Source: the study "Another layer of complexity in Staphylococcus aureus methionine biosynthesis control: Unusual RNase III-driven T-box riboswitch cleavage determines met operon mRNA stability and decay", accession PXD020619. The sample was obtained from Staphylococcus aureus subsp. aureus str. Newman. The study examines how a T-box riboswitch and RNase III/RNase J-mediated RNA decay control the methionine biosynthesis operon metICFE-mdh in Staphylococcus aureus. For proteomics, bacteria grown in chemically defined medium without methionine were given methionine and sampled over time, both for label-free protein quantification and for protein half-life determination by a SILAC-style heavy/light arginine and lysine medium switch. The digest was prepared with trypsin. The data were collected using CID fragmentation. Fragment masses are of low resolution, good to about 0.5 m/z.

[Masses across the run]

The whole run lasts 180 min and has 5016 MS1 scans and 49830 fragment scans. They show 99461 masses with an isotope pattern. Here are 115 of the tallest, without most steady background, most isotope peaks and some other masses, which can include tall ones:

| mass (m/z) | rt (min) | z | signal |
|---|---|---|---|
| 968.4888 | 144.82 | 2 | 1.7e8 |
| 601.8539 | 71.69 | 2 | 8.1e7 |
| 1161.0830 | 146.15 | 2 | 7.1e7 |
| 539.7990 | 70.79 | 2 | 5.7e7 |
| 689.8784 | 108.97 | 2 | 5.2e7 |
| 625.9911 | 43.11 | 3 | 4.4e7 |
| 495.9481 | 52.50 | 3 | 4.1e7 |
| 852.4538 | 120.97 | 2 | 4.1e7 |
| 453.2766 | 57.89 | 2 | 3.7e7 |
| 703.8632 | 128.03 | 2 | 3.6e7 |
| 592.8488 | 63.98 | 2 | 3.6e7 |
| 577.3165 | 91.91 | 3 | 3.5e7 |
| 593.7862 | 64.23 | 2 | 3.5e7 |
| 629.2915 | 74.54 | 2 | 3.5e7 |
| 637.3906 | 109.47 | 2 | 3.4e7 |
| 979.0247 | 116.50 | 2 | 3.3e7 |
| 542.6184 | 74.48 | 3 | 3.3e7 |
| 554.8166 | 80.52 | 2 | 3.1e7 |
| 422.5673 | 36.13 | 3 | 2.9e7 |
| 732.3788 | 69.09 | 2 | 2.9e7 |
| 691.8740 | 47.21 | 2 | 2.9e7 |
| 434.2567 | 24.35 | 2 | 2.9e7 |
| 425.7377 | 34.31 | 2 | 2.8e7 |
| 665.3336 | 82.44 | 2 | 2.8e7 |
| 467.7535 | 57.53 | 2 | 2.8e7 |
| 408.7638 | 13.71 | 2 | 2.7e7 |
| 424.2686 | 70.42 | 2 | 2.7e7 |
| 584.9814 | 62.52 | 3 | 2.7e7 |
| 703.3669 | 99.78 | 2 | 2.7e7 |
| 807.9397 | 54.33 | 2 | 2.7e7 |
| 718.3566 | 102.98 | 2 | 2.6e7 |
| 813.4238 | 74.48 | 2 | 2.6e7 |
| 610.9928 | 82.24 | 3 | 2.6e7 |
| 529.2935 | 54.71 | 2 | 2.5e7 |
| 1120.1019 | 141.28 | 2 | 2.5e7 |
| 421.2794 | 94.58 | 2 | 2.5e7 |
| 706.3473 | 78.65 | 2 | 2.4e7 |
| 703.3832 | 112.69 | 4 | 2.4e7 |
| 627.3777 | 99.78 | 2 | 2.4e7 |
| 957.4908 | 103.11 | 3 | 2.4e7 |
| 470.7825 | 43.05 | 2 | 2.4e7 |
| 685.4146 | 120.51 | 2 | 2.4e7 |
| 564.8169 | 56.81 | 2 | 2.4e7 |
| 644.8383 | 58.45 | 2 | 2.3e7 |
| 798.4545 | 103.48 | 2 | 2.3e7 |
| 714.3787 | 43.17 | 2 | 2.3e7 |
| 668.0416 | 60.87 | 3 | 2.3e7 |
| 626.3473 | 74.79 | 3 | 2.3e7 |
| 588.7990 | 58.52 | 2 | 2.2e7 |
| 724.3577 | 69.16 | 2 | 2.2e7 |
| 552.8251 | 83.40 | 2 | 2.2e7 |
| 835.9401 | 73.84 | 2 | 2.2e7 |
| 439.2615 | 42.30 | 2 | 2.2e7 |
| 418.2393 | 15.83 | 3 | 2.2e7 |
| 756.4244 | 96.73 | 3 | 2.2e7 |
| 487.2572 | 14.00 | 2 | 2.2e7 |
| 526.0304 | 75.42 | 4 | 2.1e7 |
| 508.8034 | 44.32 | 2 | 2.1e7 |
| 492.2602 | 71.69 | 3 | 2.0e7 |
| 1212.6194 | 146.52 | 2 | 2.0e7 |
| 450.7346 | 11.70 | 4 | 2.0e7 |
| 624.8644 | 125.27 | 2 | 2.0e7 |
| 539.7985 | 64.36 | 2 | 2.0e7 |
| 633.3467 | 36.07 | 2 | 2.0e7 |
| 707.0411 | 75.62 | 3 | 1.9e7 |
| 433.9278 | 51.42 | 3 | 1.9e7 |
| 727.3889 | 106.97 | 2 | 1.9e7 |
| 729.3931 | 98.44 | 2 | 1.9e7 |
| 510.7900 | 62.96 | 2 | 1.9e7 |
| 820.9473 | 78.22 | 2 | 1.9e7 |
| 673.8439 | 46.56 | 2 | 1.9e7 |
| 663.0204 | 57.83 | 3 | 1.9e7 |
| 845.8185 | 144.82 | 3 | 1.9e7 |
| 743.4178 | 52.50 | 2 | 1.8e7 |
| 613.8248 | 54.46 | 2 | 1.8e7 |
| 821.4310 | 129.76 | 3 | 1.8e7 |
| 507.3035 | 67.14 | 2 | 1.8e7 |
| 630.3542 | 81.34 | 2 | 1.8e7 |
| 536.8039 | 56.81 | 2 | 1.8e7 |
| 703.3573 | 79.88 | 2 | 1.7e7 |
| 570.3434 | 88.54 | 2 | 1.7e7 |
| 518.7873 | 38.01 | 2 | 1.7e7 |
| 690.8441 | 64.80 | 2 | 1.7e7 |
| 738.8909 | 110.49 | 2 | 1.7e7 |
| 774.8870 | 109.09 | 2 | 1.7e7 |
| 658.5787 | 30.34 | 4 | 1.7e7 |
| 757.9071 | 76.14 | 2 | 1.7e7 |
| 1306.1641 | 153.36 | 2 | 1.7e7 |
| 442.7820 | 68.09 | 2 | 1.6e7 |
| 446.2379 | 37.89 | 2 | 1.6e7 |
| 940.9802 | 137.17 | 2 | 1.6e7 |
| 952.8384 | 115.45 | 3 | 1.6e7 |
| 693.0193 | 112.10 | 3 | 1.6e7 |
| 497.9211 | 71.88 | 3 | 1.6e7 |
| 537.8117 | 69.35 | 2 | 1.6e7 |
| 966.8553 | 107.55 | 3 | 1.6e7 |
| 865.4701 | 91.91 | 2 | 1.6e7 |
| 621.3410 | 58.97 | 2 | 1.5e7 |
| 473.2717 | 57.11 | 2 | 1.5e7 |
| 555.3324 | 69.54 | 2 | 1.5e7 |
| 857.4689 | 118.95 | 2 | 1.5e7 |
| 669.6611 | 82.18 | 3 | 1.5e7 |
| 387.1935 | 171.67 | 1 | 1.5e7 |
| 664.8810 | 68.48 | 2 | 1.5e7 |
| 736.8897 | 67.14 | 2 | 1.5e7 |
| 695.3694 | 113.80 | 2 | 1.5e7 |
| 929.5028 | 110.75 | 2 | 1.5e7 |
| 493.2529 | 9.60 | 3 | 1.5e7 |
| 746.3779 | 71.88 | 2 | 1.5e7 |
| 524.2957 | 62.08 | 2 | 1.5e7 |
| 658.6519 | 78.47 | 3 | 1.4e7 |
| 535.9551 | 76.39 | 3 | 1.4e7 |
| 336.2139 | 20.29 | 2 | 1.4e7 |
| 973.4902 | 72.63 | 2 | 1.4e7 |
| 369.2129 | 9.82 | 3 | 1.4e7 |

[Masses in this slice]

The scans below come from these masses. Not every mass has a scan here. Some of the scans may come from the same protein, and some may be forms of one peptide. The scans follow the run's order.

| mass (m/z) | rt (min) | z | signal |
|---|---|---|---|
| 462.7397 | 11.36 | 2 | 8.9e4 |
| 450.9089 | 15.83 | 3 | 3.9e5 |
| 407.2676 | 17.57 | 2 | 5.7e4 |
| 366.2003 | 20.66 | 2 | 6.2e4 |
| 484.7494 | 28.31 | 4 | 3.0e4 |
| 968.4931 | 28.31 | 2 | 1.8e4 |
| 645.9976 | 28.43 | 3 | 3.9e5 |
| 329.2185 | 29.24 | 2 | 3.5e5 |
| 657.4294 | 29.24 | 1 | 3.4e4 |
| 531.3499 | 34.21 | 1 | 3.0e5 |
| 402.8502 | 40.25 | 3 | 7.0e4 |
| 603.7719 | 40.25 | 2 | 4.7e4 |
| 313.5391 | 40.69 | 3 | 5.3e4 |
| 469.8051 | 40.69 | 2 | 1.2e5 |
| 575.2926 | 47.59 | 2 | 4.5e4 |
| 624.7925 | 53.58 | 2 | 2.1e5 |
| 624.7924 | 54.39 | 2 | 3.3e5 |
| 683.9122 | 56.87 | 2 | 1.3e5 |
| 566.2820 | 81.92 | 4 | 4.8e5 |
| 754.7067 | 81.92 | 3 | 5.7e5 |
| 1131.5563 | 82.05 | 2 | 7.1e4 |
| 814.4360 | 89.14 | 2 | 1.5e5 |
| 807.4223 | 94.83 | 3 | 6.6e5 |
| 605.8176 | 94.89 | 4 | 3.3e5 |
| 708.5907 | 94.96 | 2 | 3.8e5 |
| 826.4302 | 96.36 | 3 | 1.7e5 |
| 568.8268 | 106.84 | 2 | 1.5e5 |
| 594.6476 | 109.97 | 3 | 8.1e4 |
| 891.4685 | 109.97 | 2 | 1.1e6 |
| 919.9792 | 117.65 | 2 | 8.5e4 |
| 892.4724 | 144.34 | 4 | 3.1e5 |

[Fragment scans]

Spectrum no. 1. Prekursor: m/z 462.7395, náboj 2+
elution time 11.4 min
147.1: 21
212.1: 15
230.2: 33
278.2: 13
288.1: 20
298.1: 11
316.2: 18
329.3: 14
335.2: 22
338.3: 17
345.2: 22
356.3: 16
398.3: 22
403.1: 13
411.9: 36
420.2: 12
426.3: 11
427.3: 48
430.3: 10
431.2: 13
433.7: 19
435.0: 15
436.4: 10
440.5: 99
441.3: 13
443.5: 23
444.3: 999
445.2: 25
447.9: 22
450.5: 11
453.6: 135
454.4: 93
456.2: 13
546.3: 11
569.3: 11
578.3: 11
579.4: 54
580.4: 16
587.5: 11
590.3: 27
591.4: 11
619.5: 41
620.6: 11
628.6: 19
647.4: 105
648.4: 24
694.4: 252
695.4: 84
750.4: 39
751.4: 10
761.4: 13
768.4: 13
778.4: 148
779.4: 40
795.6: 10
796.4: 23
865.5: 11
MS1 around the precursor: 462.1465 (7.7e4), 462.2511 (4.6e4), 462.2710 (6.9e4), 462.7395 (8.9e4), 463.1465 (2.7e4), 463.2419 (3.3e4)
Matched peaks: 147.1 is y1 +K, 335.2 is y3 +GM, 443.5 is b4, 590.3 is b5 +F, 647.4 is b6 +G, 778.4 is b7 +M, 453.6 is prec-18^2, 591.4 is b5 iso1, 648.4 is b6 iso1, 779.4 is b7 iso1
Best hit: RAQSFGMK
P(correct): 0.99
From: D-3-phosphoglycerate dehydrogenase (serA, A0A0H3KDB7)

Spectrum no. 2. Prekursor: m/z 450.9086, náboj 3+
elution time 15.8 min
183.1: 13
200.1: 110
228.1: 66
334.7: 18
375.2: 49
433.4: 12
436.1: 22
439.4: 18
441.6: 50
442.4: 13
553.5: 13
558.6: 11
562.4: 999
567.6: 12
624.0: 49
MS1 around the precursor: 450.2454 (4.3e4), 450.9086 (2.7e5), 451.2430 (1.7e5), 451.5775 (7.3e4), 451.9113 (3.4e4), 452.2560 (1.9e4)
Matched peaks: 375.2 is y10^3, 228.1 is b2 +NI, 436.1 is b4-17, 200.1 is a2, 562.4 is y5 or y10^2
Best hit: NIPQAHQSLTNK
P(correct): 0.60
From: D-3-phosphoglycerate dehydrogenase (serA, A0A0H3KDB7), if the peptide is right

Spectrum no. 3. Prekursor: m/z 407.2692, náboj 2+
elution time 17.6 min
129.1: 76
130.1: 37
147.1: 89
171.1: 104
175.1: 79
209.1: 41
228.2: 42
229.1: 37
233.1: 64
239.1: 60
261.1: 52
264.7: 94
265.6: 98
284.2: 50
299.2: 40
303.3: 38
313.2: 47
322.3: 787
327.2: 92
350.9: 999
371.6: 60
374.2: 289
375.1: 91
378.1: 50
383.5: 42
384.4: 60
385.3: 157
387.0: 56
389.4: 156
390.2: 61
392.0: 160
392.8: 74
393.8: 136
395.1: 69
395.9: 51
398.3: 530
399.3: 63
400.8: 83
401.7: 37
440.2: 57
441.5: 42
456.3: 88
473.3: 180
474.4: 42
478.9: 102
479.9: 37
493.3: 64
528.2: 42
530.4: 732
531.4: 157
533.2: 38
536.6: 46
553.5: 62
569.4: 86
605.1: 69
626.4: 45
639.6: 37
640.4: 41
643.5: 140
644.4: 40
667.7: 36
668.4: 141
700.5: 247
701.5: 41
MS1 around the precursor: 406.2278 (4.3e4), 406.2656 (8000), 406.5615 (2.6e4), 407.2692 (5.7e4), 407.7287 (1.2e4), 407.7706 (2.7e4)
Matched peaks: 175.1 is y1 +R, 303.3 is y2 +K, 374.2 is y3 +A, 473.3 is y4 +V, 530.4 is y5 +G, 265.6 is y5^2, 643.5 is y6 +L, 322.3 is y6^2, 700.5 is y7 +G, 350.9 is y7^2, 171.1 is b2 +IG, 284.2 is b3 +L, 456.3 is y4-17, 493.3 is b6-18, 398.3 is prec-18^2, 375.1 is y3 iso1, 474.4 is y4 iso1, 531.4 is y5 iso1, 644.4 is y6 iso1, 701.5 is y7 iso1
Best hit: IGLGVAKR
P(correct): 0.98
From: D-3-phosphoglycerate dehydrogenase (serA, A0A0H3KDB7)

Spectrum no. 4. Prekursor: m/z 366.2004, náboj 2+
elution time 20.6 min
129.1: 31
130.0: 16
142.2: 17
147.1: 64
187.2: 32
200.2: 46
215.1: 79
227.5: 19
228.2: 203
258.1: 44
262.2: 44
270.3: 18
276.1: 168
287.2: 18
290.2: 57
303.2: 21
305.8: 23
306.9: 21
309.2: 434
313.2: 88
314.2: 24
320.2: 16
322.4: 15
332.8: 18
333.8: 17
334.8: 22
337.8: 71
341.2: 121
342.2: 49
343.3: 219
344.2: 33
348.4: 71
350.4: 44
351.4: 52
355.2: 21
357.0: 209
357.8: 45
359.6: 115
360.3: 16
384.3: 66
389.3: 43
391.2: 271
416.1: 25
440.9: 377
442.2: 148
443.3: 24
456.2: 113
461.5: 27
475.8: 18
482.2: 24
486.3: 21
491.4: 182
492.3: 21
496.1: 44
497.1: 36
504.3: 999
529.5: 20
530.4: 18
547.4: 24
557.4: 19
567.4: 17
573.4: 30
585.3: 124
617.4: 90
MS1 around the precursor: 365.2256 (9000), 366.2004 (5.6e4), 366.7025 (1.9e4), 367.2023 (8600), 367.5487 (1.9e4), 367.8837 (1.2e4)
Matched peaks: 147.1 is y1 +K, 276.1 is y2 +E, 391.2 is y3 +D, 504.3 is y4 +I, 617.4 is y5 +I, 309.2 is y5^2, 228.2 is b3 +GGI, 341.2 is b4 +I, 456.2 is b5 +D, 585.3 is b6 +E, 129.1 is y1-18, 258.1 is y2-18, 486.3 is y4-18, 200.2 is a3, 313.2 is a4, 357.0 is prec-18^2
Best hit: GGIIDEK
P(correct): 0.99
From: D-3-phosphoglycerate dehydrogenase (serA, A0A0H3KDB7)

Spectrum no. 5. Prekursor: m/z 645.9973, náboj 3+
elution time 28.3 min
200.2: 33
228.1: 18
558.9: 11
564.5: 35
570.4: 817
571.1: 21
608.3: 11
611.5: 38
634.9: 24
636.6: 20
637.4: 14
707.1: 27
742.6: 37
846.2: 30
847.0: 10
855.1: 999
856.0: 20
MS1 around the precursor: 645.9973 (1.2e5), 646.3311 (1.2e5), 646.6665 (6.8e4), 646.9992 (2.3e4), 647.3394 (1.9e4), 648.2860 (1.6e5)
Matched peaks: 707.1 is y11^2, 742.6 is y12^2 +A, 855.1 is y14^2 +PQ, 570.4 is y14^3, 228.1 is b2 +NI, 200.2 is a2
Best hit: NIPQAHQSLTNKEWNR
P(correct): 0.90
From: D-3-phosphoglycerate dehydrogenase (serA, A0A0H3KDB7)

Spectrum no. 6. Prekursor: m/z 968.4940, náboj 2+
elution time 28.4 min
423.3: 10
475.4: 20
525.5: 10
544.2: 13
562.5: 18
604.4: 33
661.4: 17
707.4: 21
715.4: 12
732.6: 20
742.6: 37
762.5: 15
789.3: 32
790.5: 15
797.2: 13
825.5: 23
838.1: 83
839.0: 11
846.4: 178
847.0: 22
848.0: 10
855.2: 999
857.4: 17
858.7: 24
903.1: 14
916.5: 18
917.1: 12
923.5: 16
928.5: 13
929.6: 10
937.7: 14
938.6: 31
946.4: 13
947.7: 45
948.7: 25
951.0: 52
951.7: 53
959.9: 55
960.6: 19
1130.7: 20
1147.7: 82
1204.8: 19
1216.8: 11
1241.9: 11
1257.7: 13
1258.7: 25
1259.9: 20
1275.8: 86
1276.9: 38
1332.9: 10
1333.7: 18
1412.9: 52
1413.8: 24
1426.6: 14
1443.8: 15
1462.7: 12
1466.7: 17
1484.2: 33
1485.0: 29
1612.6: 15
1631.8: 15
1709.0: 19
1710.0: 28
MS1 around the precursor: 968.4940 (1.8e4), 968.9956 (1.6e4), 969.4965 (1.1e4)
Matched peaks: 475.4 is y3 +WNR, 604.4 is y4 +E, 846.4 is y6 +NK, 947.7 is y7 +T, 1147.7 is y9 +SL, 1275.8 is y10 +Q, 1412.9 is y11 +H, 742.6 is y12^2 +A, 855.2 is y14^2 +PQ, 1130.7 is y9-17, 1258.7 is y10-17, 858.7 is b8-18, 948.7 is y7 iso1, 1259.9 is y10-17 iso1, 1276.9 is y10 iso1, 1413.8 is y11 iso1
Best hit: NIPQAHQSLTNKEWNR
P(correct): 0.99
From: D-3-phosphoglycerate dehydrogenase (serA, A0A0H3KDB7)

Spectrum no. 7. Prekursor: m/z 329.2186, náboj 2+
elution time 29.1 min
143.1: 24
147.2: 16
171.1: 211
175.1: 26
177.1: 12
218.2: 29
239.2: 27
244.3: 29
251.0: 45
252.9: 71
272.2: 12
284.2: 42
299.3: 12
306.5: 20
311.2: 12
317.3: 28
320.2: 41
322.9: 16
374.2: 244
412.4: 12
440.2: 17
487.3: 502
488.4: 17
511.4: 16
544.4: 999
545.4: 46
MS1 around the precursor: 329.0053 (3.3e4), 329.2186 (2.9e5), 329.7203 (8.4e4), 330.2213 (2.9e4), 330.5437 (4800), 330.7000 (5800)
Compared with scan 3, this peptide measures about 156.10 Da lighter. Shared peaks include that scan's b2 and b3. Shifted by that mass, divided by the ion's charge: scan 3's y3 to 218.2 (y2 here), y4 to 317.3 (y3 here), y5 to 374.2 (y4 here), y6 to 487.3 (y5 here), y6^2 to 244.3 (y5^2 here).
Matched peaks: 218.2 is y2 +AK, 317.3 is y3 +V, 374.2 is y4 +G, 487.3 is y5 +L, 244.3 is y5^2, 544.4 is y6 +G, 171.1 is b2 +IG, 284.2 is b3 +L, 440.2 is b5 +GV, 511.4 is b6 +A, 143.1 is a2, 320.2 is prec-18^2, 488.4 is y5 iso1, 545.4 is y6 iso1
Best hit: IGLGVAK
P(correct): 0.99
From: D-3-phosphoglycerate dehydrogenase (serA, A0A0H3KDB7)

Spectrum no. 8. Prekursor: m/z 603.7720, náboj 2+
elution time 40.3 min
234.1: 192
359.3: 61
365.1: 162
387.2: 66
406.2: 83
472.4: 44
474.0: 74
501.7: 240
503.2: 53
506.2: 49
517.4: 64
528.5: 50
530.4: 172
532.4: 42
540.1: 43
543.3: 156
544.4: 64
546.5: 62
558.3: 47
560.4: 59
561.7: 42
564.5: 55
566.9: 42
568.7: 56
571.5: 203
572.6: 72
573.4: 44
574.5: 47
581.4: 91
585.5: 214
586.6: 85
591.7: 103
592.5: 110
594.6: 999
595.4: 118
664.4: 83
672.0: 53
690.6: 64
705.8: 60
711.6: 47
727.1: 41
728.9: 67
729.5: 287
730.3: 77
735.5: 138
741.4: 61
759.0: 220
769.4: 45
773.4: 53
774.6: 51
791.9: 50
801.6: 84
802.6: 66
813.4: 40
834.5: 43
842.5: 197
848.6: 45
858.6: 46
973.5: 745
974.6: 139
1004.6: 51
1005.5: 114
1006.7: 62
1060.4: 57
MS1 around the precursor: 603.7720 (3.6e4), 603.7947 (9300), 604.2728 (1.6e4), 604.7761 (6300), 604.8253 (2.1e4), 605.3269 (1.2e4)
Matched peaks: 234.1 is y2 +SK, 406.2 is y4 +GD, 543.3 is y5 +H, 729.5 is y6 +W, 842.5 is y7 +I, 501.7 is y8^2 +C(+57.02), 530.4 is y9^2 +G, 365.1 is b3 +FGC(+57.02), 664.4 is b5 +IW, 801.6 is b6 +H, 858.6 is b7 +G, 973.5 is b8 +D, 1060.4 is b9 +S, 773.4 is a6, 594.6 is prec-18^2, 544.4 is y5 iso1, 730.3 is y6 iso1, 974.6 is b8 iso1
Best hit: FGC(+57.02)IWHGDSK
P(correct): 0.99
From: Uncharacterized protein (NWMN_2036, A0A0H3K9T3)

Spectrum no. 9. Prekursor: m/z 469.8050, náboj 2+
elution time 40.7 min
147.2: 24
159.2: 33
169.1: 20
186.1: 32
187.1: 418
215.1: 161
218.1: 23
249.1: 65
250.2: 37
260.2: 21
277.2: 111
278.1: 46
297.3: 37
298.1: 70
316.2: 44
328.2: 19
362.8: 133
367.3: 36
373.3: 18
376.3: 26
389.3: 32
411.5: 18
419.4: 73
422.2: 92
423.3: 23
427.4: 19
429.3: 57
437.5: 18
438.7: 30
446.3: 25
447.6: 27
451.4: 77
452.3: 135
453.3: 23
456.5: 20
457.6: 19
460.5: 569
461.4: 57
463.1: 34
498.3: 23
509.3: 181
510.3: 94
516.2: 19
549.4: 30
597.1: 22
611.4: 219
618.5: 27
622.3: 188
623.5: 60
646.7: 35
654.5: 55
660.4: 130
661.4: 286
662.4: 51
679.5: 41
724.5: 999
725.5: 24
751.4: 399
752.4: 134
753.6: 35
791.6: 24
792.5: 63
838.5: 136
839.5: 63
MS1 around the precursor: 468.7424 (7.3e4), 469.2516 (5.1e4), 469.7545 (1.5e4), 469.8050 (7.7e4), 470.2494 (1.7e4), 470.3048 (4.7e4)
Matched peaks: 147.2 is y1 +K, 260.2 is y2 +L, 373.3 is y3 +I, 510.3 is y4 +H, 611.4 is y5 +T, 724.5 is y6 +I, 362.8 is y6^2, 215.1 is b2 +TI, 328.2 is b3 +I, 429.3 is b4 +T, 679.5 is b6 +HI, 792.5 is b7 +L, 661.4 is b6-18, 187.1 is a2, 460.5 is prec-18^2, 662.4 is b6-18 iso1, 725.5 is y6 iso1
Best hit: TIITHILK
P(correct): 0.99
From: D-3-phosphoglycerate dehydrogenase (serA, A0A0H3KDB7)

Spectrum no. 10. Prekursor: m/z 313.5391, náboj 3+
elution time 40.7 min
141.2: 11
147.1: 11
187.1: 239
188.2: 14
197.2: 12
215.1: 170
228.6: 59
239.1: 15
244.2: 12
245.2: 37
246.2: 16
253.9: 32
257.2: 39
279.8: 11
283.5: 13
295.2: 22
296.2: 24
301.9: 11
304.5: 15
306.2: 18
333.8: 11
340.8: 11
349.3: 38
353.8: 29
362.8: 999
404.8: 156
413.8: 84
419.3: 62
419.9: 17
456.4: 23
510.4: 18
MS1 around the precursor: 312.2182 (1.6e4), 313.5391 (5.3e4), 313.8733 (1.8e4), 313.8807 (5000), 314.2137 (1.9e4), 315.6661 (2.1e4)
Matched peaks: 362.8 is y6^2, 419.3 is y7^2 +I, 353.8 is y6-18^2, 187.1 is a2 or y3^2, 215.1 is b2 or b4^2
Best hit: TIITHILK
P(correct): 0.99
From: D-3-phosphoglycerate dehydrogenase (serA, A0A0H3KDB7)

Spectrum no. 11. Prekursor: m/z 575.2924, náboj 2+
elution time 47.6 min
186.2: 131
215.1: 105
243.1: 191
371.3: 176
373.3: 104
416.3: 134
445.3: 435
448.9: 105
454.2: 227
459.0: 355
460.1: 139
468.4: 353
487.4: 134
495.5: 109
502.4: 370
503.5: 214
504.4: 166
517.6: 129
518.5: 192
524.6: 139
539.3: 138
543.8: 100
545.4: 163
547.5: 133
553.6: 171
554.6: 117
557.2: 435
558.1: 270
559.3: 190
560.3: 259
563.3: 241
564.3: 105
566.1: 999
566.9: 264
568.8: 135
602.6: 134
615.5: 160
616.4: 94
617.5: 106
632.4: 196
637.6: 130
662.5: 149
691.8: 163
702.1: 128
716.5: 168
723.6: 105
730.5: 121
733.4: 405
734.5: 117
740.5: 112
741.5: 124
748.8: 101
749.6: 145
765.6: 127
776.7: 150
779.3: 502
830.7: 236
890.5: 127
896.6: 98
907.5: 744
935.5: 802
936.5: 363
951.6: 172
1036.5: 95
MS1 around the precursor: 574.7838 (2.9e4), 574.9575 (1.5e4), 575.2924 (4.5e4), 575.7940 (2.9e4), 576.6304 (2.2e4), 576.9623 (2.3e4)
Matched peaks: 632.4 is y5, 779.3 is y6 +F, 907.5 is y7 +Q, 454.2 is y7^2, 1036.5 is y8 +E, 243.1 is b2 +IE, 371.3 is b3 +Q, 890.5 is b7, 215.1 is a2, 566.1 is prec-18^2
Best hit: IEQFENEIK
P(correct): 0.99
From: Uncharacterized protein (NWMN_2036, A0A0H3K9T3)

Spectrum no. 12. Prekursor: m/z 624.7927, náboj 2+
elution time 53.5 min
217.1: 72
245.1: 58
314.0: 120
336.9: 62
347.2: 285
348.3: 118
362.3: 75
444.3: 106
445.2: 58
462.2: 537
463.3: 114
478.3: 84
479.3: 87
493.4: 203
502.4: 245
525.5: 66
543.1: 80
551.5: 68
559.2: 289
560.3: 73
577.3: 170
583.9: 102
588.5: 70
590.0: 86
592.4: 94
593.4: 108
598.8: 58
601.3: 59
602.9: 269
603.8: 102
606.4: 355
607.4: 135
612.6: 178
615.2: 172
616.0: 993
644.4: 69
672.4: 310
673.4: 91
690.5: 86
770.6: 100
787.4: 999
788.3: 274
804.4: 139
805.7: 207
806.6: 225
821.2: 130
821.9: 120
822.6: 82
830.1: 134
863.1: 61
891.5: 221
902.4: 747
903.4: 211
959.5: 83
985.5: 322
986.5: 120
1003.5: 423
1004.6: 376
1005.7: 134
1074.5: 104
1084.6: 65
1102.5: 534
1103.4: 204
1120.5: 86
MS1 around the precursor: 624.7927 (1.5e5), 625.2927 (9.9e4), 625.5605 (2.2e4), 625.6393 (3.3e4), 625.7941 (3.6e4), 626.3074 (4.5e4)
Matched peaks: 347.2 is y3 +TVK, 462.2 is y4 +D, 577.3 is y5 +D, 690.5 is y6 +I, 804.4 is y7 +N, 891.5 is y8 +S, 1004.6 is y9 +L, 551.5 is y10^2 +D(-18.01), 245.1 is b2 +M(+15.99)D(-18.01), 559.2 is b5 +LSN, 672.4 is b6 +I, 787.4 is b7 +D, 902.4 is b8 +D, 1003.5 is b9 +T, 1102.5 is b10 +V, 444.3 is y4-18, 985.5 is b9-18, 217.1 is a2, 644.4 is a6, 1074.5 is a10, 616.0 is prec-18^2, 463.3 is y4 iso1, 788.3 is b7 iso1, 903.4 is b8 iso1, 986.5 is b9-18 iso1, 1005.7 is y9 iso1, 1103.4 is b10 iso1
Best hit: M(+15.99)D(-18.01)LSNIDDTVK
P(correct): 0.90
From: D-3-phosphoglycerate dehydrogenase (serA, A0A0H3KDB7)

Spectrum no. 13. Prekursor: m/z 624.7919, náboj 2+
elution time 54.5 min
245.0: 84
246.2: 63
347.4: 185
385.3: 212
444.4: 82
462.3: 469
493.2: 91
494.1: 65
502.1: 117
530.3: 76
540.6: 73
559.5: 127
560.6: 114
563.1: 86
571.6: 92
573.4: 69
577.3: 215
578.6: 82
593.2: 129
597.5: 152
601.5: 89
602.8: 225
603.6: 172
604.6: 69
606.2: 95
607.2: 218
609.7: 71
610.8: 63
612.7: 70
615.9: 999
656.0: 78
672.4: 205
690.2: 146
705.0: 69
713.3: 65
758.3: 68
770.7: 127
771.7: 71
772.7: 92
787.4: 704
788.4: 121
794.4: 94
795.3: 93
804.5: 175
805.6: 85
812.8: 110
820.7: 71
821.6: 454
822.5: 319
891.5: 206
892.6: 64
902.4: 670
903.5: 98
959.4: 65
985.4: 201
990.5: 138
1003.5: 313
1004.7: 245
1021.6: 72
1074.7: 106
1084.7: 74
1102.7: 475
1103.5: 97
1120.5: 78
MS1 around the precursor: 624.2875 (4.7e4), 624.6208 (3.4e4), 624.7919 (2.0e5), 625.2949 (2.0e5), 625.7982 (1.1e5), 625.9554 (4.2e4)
Same precursor as scan 12. Recurring here: scan 12's b8, b9, b10, y3, y4, y5, y7 and y8.
Matched peaks: 246.2 is y2 +VK, 347.4 is y3 +T, 462.3 is y4 +D, 577.3 is y5 +D, 804.5 is y7 +NI, 891.5 is y8 +S, 245.0 is b2 +M(+15.99)D(-18.01), 672.4 is b6, 787.4 is b7 +D, 902.4 is b8 +D, 1003.5 is b9 +T, 1102.7 is b10 +V, 444.4 is y4-18, 985.4 is b9-18, 615.9 is prec-18^2, 788.4 is b7 iso1, 805.6 is y7 iso1, 892.6 is y8 iso1, 903.5 is b8 iso1, 1103.5 is b10 iso1
Best hit: M(+15.99)D(-18.01)LSNIDDTVK
P(correct): 0.90
From: D-3-phosphoglycerate dehydrogenase (serA, A0A0H3KDB7)

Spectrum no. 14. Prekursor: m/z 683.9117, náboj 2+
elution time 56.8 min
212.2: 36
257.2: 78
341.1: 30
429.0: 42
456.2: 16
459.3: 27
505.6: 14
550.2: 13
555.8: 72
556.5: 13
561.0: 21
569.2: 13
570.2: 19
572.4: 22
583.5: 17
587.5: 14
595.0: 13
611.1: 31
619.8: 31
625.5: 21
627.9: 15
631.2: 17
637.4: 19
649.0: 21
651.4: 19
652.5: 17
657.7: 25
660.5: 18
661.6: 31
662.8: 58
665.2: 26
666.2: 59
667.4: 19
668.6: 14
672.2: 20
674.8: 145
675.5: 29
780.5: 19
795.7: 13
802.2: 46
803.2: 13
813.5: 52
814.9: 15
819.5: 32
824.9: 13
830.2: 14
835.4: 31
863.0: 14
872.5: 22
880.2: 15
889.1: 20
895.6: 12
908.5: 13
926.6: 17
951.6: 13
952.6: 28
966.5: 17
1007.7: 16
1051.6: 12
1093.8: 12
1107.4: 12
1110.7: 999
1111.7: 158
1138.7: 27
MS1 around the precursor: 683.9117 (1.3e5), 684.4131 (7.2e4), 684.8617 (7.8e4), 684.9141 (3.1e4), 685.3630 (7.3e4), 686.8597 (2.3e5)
Matched peaks: 459.3 is y4, 572.4 is y5 +I, 813.5 is y7 +QI, 1110.7 is y10 +PSL, 555.8 is y10^2, 619.8 is y11^2 +K, 257.2 is b2 +(+57.02)-AK, 674.8 is prec-18^2, 1111.7 is y10 iso1
Best hit: (+57.02)-AKPSLQIINVAR
P(correct): 0.80
From: D-3-phosphoglycerate dehydrogenase (serA, A0A0H3KDB7), if the peptide is right

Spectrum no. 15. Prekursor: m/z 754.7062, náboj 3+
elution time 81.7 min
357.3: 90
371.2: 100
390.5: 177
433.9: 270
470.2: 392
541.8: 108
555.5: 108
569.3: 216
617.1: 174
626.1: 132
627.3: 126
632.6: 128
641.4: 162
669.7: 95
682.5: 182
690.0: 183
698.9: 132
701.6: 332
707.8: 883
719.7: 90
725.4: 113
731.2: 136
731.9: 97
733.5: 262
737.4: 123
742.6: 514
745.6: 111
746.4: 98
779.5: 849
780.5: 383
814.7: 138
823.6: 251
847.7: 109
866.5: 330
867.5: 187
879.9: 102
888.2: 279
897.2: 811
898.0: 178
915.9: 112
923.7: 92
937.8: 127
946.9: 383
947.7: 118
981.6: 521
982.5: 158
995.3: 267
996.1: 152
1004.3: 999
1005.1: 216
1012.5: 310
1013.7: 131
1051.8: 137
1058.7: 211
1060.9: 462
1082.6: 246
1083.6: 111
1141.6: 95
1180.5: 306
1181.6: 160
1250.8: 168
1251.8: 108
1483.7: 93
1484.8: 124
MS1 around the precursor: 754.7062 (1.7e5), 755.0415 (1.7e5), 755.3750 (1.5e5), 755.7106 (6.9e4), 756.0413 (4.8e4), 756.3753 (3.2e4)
Matched peaks: 569.3 is y5, 682.5 is y6 +L, 779.5 is y7 +P, 866.5 is y8 +S, 433.9 is y8^2, 981.6 is y9 +D, 1082.6 is y10 +T, 541.8 is y10^2, 1250.8 is y12 +PA, 626.1 is y12^2, 823.6 is y15^2 +EHE, 946.9 is y17^2 +VF, 1004.3 is y18^2 +D, 669.7 is y18^3, 1060.9 is y19^2 +I, 707.8 is y19^3, 731.2 is y20^3 +A, 371.2 is b4, 1012.5 is b9, 555.5 is b10^2 +P, 1180.5 is b11 +A, 641.4 is b12^2 +T, 698.9 is b13^2 +D, 1483.7 is b14 +S, 742.6 is b14^2, 847.7 is b16^2 +PL, 1058.7 is b20^2, 632.6 is b12-18^2, 690.0 is b13-18^2, 733.5 is b14-18^2, 470.2 is y4 or b5, 888.2 is b17-18^2 or y16-18^2, 897.2 is y16^2 or b17^2, 780.5 is y7 iso1, 867.5 is y8 iso1, 982.5 is y9 iso1, 1013.7 is b9 iso1, 1083.6 is y10 iso1, 1181.6 is b11 iso1, 1251.8 is y12 iso1
Best hit: AAIDVFEHEPATDSPLVAHDK
P(correct): 0.99
From: D-3-phosphoglycerate dehydrogenase (serA, A0A0H3KDB7)

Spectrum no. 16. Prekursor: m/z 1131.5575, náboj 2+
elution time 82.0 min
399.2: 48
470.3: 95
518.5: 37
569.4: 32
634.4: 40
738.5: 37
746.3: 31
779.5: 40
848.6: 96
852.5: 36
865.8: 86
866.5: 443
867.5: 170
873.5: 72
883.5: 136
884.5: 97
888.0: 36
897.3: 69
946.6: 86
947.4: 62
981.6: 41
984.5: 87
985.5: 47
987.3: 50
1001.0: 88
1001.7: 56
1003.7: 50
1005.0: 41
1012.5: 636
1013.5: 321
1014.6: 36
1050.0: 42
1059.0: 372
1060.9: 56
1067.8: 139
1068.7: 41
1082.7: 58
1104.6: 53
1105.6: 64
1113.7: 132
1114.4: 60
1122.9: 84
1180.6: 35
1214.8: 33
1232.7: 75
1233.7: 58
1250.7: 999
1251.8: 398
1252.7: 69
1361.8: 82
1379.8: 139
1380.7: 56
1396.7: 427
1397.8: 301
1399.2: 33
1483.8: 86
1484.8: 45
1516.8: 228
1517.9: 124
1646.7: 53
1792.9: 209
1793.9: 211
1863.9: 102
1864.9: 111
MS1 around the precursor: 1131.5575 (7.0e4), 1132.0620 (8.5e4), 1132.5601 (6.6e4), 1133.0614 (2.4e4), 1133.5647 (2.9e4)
The same neutral mass as scan 15, at another charge and at about the same time. The peaks in common include that scan's b14, y5, y7, y8, y9, y10, y12 and y17^2.
Matched peaks: 399.2 is y3 +HDK, 569.4 is y5 +VA, 779.5 is y7 +PL, 866.5 is y8 +S, 981.6 is y9 +D, 1082.7 is y10 +T, 1250.7 is y12 +PA, 1379.8 is y13 +E, 1516.8 is y14 +H, 946.6 is y17^2 +VFE, 746.3 is b7, 883.5 is b8 +H, 1012.5 is b9 +E, 1180.6 is b11 +PA, 1396.7 is b13 +TD, 1483.8 is b14 +S, 1863.9 is b18, 1001.0 is b19^2 +H, 848.6 is y8-18, 1232.7 is y12-18, 1361.8 is y13-18, 984.5 is a9, 470.3 is y4 or b5, 1792.9 is y16 or b17, 1122.9 is prec-18^2, 867.5 is y8 iso1, 884.5 is b8 iso1, 1013.5 is b9 iso1, 1251.8 is y12 iso1, 1380.7 is y13 iso1, 1397.8 is b13 iso1, 1484.8 is b14 iso1, 1517.9 is y14 iso1, 1864.9 is b18 iso1
Best hit: AAIDVFEHEPATDSPLVAHDK
P(correct): 0.99
From: D-3-phosphoglycerate dehydrogenase (serA, A0A0H3KDB7)

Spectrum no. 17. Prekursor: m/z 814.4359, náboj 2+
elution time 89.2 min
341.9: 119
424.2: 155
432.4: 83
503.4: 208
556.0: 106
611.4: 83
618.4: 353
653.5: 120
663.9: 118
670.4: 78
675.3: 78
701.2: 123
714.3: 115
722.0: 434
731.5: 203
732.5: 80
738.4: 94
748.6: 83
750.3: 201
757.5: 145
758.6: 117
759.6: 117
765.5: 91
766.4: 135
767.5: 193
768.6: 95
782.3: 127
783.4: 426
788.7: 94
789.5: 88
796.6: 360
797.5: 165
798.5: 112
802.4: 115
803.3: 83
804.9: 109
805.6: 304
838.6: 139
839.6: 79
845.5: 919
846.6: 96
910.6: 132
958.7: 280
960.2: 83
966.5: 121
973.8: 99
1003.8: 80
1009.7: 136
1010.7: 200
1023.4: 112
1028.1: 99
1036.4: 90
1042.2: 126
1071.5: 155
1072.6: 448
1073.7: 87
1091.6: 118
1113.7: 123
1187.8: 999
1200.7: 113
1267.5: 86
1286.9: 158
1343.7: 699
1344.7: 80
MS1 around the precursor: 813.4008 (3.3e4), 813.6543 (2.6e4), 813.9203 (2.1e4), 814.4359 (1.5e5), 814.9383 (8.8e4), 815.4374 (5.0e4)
Matched peaks: 432.4 is y4, 503.4 is y5 +A, 618.4 is y6 +D, 731.5 is y7 +I, 845.5 is y8 +N, 958.7 is y9 +I, 1072.6 is y10 +N, 1187.8 is y11 +D, 1343.7 is y13 +GV, 722.0 is y14^2 +V, 670.4 is b7, 783.4 is b8 +I, 1010.7 is b10 +NI, 765.5 is b8-18, 766.4 is b8-17, 805.6 is prec-18^2, 732.5 is y7 iso1, 846.6 is y8 iso1, 1073.7 is y10 iso1, 1344.7 is y13 iso1
Best hit: (+57.02)-AGVGVDNINIDAATLK
P(correct): 0.55
From: D-3-phosphoglycerate dehydrogenase (serA, A0A0H3KDB7), if the peptide is right

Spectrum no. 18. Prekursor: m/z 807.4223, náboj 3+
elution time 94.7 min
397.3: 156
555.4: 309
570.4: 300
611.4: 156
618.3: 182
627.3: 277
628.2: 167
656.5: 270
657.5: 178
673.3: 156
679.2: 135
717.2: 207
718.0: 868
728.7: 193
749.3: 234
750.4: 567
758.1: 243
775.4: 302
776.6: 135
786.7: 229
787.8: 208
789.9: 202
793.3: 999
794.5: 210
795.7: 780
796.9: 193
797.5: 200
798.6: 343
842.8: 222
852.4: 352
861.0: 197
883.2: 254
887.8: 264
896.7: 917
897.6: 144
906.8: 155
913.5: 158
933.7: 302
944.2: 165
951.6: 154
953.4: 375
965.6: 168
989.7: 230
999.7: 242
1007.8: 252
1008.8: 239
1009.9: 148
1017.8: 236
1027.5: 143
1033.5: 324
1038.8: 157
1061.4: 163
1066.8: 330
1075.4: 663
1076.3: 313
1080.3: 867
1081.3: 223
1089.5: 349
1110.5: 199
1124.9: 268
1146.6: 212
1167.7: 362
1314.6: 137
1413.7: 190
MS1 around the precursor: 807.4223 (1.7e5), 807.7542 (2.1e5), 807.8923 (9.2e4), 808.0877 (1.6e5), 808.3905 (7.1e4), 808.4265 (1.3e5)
Matched peaks: 555.4 is y5, 656.5 is y6 +T, 793.3 is y7 +H, 397.3 is y7^2, 906.8 is y8 +L, 1007.8 is y9 +T, 627.3 is y11^2 +FV, 728.7 is y13^2 +SD, 861.0 is y15^2 +QH, 896.7 is y16^2 +A, 953.4 is y17^2 +I, 1017.8 is y18^2 +E, 1075.4 is y19^2 +D, 1124.9 is y20^2 +V, 750.4 is y20^3, 965.6 is b9, 1167.7 is b11 +SD, 1314.6 is b12 +F, 1413.7 is b13 +V, 758.1 is b14^2 +T, 883.2 is b16^2 +LH, 933.7 is b17^2 +T, 1038.8 is b19^2 +PL, 1089.5 is b20^2 +T, 989.7 is y9-18, 611.4 is b6-18, 1080.3 is b20-18^2
Best hit: ATVDEIAQHSDFVTLHTPLTPK
P(correct): 0.99
From: D-3-phosphoglycerate dehydrogenase (serA, A0A0H3KDB7)

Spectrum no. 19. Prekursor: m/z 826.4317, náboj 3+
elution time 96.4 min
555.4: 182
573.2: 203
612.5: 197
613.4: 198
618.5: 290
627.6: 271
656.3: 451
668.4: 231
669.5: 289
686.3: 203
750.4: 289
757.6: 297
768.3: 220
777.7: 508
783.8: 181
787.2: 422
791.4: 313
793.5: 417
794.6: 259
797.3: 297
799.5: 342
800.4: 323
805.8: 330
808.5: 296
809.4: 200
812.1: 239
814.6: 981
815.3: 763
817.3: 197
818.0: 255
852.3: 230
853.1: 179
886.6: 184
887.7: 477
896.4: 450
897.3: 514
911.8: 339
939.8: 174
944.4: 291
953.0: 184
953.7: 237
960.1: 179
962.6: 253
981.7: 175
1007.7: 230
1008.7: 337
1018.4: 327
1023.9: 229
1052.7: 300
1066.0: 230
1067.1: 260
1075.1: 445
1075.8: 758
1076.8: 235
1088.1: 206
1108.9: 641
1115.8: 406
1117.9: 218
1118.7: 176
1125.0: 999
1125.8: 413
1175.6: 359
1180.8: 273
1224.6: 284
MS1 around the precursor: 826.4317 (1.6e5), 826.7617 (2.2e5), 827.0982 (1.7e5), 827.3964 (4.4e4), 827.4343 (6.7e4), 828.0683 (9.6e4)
Against scan 18, the neutral mass is about 57.03 Da heavier. The peaks in common include scan 18's y5, y6, y7, y9, y11^2, y16^2, y19^2 and y20^2. Moved by the same mass, divided by the ion's charge: scan 18's b11 to 1224.6, b16^2 to 911.8, b19^2 to 1067.1, b20^2 to 1117.9.
Matched peaks: 555.4 is y5, 656.3 is y6 +T, 793.5 is y7 +H, 1007.7 is y9 +TL, 627.6 is y11^2 +FV, 797.3 is y14^2 +HSD, 896.4 is y16^2 +AQ, 1075.1 is y19^2 +DEI, 1125.0 is y20^2 +V, 1175.6 is y21^2 +T, 573.2 is b5, 757.6 is b7 +IA, 1224.6 is b11, 911.8 is b16^2, 1067.1 is b19^2 +TPL, 1117.9 is b20^2 +T, 686.3 is b6 or b12^2, 953.0 is y17^2 or b17-18^2, 794.6 is y7 iso1
Best hit: (+57.02)-ATVDEIAQHSDFVTLHTPLTPK
P(correct): 0.80
From: D-3-phosphoglycerate dehydrogenase (serA, A0A0H3KDB7), if the peptide is right

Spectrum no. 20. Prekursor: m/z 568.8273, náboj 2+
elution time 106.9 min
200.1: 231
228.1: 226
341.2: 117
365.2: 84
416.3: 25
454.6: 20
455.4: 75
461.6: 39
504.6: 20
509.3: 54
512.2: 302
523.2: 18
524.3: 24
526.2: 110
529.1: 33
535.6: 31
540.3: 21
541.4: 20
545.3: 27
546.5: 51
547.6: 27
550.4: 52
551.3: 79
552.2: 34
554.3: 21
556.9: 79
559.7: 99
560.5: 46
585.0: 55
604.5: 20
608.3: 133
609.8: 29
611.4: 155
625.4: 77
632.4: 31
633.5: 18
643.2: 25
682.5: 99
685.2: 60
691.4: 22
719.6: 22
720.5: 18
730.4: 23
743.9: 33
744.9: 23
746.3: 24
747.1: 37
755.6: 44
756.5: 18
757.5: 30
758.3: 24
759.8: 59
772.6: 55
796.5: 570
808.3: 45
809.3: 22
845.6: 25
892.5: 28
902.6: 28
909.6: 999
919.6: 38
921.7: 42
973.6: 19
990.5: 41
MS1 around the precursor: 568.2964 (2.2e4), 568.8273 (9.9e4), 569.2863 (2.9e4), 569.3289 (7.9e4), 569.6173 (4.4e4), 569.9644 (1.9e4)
Matched peaks: 365.2 is y3 +FAK, 512.2 is y4 +F, 611.4 is y5 +V, 682.5 is y6 +A, 796.5 is y7 +N, 909.6 is y8 +I, 228.1 is b2 +(+57.02)-GL, 341.2 is b3 +I, 526.2 is b5 +NA, 625.4 is b6 +V, 772.6 is b7 +F, 919.6 is b8 +F, 990.5 is b9 +A, 892.5 is y8-17, 509.3 is b5-17, 608.3 is b6-17, 902.6 is b8-17, 973.6 is b9-17, 200.1 is a2 or y2-18, 559.7 is prec-18^2
Best hit: (+57.02)-GLINAVFFAK
P(correct): 0.50
From: D-3-phosphoglycerate dehydrogenase (serA, A0A0H3KDB7), if the peptide is right

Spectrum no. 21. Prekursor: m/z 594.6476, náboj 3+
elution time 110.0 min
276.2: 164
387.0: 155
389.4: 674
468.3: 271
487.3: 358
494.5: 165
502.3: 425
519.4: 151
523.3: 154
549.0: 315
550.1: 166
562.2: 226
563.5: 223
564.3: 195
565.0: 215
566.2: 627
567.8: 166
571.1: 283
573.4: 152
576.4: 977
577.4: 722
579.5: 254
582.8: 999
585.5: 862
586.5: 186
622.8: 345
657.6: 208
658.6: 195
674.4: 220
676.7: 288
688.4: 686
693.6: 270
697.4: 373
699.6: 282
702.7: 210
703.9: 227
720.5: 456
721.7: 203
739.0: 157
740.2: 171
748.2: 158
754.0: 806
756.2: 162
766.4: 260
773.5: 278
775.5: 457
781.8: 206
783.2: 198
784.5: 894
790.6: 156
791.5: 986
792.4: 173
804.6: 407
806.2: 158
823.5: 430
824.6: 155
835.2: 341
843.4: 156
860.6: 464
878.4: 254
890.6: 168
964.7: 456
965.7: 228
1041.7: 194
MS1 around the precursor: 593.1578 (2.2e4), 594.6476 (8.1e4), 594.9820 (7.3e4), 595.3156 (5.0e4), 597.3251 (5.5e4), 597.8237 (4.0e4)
Matched peaks: 276.2 is y2 +TR, 389.4 is y3 +L, 502.3 is y4 +L, 676.7 is y6 +SS, 674.4 is y13^2, 784.5 is y15^2 +YG, 835.2 is y16^2 +T, 720.5 is b7, 878.4 is b9 +AS, 697.4 is b14^2, 754.0 is b15^2 +L, 804.6 is b16^2 +T, 773.5 is y7-18 or b8-18, 791.5 is y7 or b8, 721.7 is b7 iso1
Best hit: ITYGGDLASIDSSLLTR
P(correct): 0.99
From: D-3-phosphoglycerate dehydrogenase (serA, A0A0H3KDB7)

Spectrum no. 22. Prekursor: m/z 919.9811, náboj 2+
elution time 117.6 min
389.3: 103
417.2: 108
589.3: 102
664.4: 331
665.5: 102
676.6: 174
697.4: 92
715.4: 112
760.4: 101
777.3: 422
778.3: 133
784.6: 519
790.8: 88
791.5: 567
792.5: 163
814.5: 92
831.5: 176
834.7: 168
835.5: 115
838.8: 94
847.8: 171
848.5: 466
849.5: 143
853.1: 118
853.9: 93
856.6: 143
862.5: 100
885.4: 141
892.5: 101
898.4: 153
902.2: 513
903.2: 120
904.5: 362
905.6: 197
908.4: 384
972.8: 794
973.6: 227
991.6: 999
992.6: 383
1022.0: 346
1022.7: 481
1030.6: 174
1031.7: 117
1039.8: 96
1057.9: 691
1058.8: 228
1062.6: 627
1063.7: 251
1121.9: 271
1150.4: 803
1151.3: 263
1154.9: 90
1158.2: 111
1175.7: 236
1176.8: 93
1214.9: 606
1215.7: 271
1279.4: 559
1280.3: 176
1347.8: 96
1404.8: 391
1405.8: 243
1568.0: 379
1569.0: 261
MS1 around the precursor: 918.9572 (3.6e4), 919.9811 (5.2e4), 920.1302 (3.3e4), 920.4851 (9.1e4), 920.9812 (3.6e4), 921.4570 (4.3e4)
Compared with scan 21, the neutral mass is about 57.03 Da heavier. Shared peaks include that scan's y3, y6 and y15^2. Moved by the same mass: scan 21's b7 to 777.3.
Matched peaks: 389.3 is y3 +LTR, 589.3 is y5 +SL, 676.6 is y6 +S, 791.5 is y7 +D, 904.5 is y8 +I, 991.6 is y9 +S, 1062.6 is y10 +A, 1175.7 is y11 +L, 1347.8 is y13 +GD, 1404.8 is y14 +G, 1568.0 is y15 +Y, 784.6 is y15^2, 664.4 is b6, 777.3 is b7 +L, 848.5 is b8 +A, 417.2 is b3-18, 1030.6 is b10-18, 665.5 is b6 iso1, 778.3 is b7 iso1, 792.5 is y7 iso1, 849.5 is b8 iso1, 905.6 is y8 iso1, 992.6 is y9 iso1, 1031.7 is b10-18 iso1, 1063.7 is y10 iso1, 1176.8 is y11 iso1, 1405.8 is y14 iso1, 1569.0 is y15 iso1
Best hit: (+57.02)-ITYGGDLASIDSSLLTR
P(correct): 0.65
From: D-3-phosphoglycerate dehydrogenase (serA, A0A0H3KDB7), if the peptide is right

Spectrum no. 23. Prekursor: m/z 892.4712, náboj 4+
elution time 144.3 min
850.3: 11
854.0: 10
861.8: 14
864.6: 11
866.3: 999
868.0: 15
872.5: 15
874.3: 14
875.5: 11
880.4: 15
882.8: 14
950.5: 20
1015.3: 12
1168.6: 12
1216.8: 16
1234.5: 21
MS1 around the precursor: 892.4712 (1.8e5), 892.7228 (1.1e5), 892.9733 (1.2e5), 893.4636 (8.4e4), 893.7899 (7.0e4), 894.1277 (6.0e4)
Matched peaks: 866.3 is y7 or b7
Best hit: LHQLFQVIGKEVPNSIYTFNNQQSYENLIK as its M+2 isotope
P(correct): 0.50
Lower-ranked matches: TALKDQVTHAELVTGVNAIKQNADALNNAM(+15.99)GTLK as its M+1 isotope, 0.15
More than one peptide fits the precursor and some of the fragments.
From: Uncharacterized protein (NWMN_2036, A0A0H3K9T3), if the peptide is right

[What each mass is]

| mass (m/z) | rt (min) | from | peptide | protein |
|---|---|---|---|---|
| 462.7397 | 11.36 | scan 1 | RAQSFGMK | serA |
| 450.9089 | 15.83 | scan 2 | NIPQAHQSLTNK (uncertain) | serA, if the peptide is right |
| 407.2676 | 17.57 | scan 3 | IGLGVAKR | serA |
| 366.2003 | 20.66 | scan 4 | GGIIDEK | serA |
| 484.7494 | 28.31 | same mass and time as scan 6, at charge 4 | NIPQAHQSLTNKEWNR | serA |
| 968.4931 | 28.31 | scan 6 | NIPQAHQSLTNKEWNR | serA |
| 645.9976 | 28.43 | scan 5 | NIPQAHQSLTNKEWNR | serA |
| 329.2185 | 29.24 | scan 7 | IGLGVAK | serA |
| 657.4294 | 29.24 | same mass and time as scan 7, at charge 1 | IGLGVAK | serA |
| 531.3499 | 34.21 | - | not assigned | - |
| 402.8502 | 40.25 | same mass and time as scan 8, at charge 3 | FGC(+57.02)IWHGDSK | Uncharacterized protein (A0A0H3K9T3) |
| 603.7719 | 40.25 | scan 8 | FGC(+57.02)IWHGDSK | Uncharacterized protein (A0A0H3K9T3) |
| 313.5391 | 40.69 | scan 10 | TIITHILK | serA |
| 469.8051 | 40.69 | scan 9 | TIITHILK | serA |
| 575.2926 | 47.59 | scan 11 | IEQFENEIK | Uncharacterized protein (A0A0H3K9T3) |
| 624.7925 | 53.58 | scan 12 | M(+15.99)D(-18.01)LSNIDDTVK | serA |
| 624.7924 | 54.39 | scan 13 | M(+15.99)D(-18.01)LSNIDDTVK | serA |
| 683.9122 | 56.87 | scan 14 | (+57.02)-AKPSLQIINVAR (uncertain) | serA, if the peptide is right |
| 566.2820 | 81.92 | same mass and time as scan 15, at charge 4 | AAIDVFEHEPATDSPLVAHDK | serA |
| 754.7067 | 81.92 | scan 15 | AAIDVFEHEPATDSPLVAHDK | serA |
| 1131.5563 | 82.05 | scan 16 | AAIDVFEHEPATDSPLVAHDK | serA |
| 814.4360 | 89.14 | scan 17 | (+57.02)-AGVGVDNINIDAATLK (uncertain) | serA, if the peptide is right |
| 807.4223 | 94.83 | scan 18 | ATVDEIAQHSDFVTLHTPLTPK | serA |
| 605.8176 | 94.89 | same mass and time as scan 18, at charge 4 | ATVDEIAQHSDFVTLHTPLTPK | serA |
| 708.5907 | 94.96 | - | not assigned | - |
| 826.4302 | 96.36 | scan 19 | (+57.02)-ATVDEIAQHSDFVTLHTPLTPK (uncertain) | serA, if the peptide is right |
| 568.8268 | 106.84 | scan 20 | (+57.02)-GLINAVFFAK (only a guess) | serA, if the peptide is right |
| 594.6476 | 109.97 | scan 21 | ITYGGDLASIDSSLLTR | serA |
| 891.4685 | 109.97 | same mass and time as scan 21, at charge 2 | ITYGGDLASIDSSLLTR | serA |
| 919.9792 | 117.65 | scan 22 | (+57.02)-ITYGGDLASIDSSLLTR (uncertain) | serA, if the peptide is right |
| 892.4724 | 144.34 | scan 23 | LHQLFQVIGKEVPNSIYTFNNQQSYENLIK as its M+2 isotope (uncertain) | Uncharacterized protein (A0A0H3K9T3), if the peptide is right |

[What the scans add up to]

- Scans 1, 3, 4, 5, 6, 7, 9, 10, 12, 13, 15, 16, 18 and 21: 10 peptides of D-3-phosphoglycerate dehydrogenase (serA, A0A0H3KDB7). These scans cover residues 118-133, 154-168, 189-210, 235-241, 255-275, 319-329 and 355-379 of its 534 residues. Scans 2, 14, 17, 19, 20 and 22 may belong here too.
- Scans 8 and 11: 2 peptides of Uncharacterized protein (NWMN_2036, A0A0H3K9T3). These scans cover residues 156-164 and 371-380 of its 397 residues. Scan 23 may belong here too.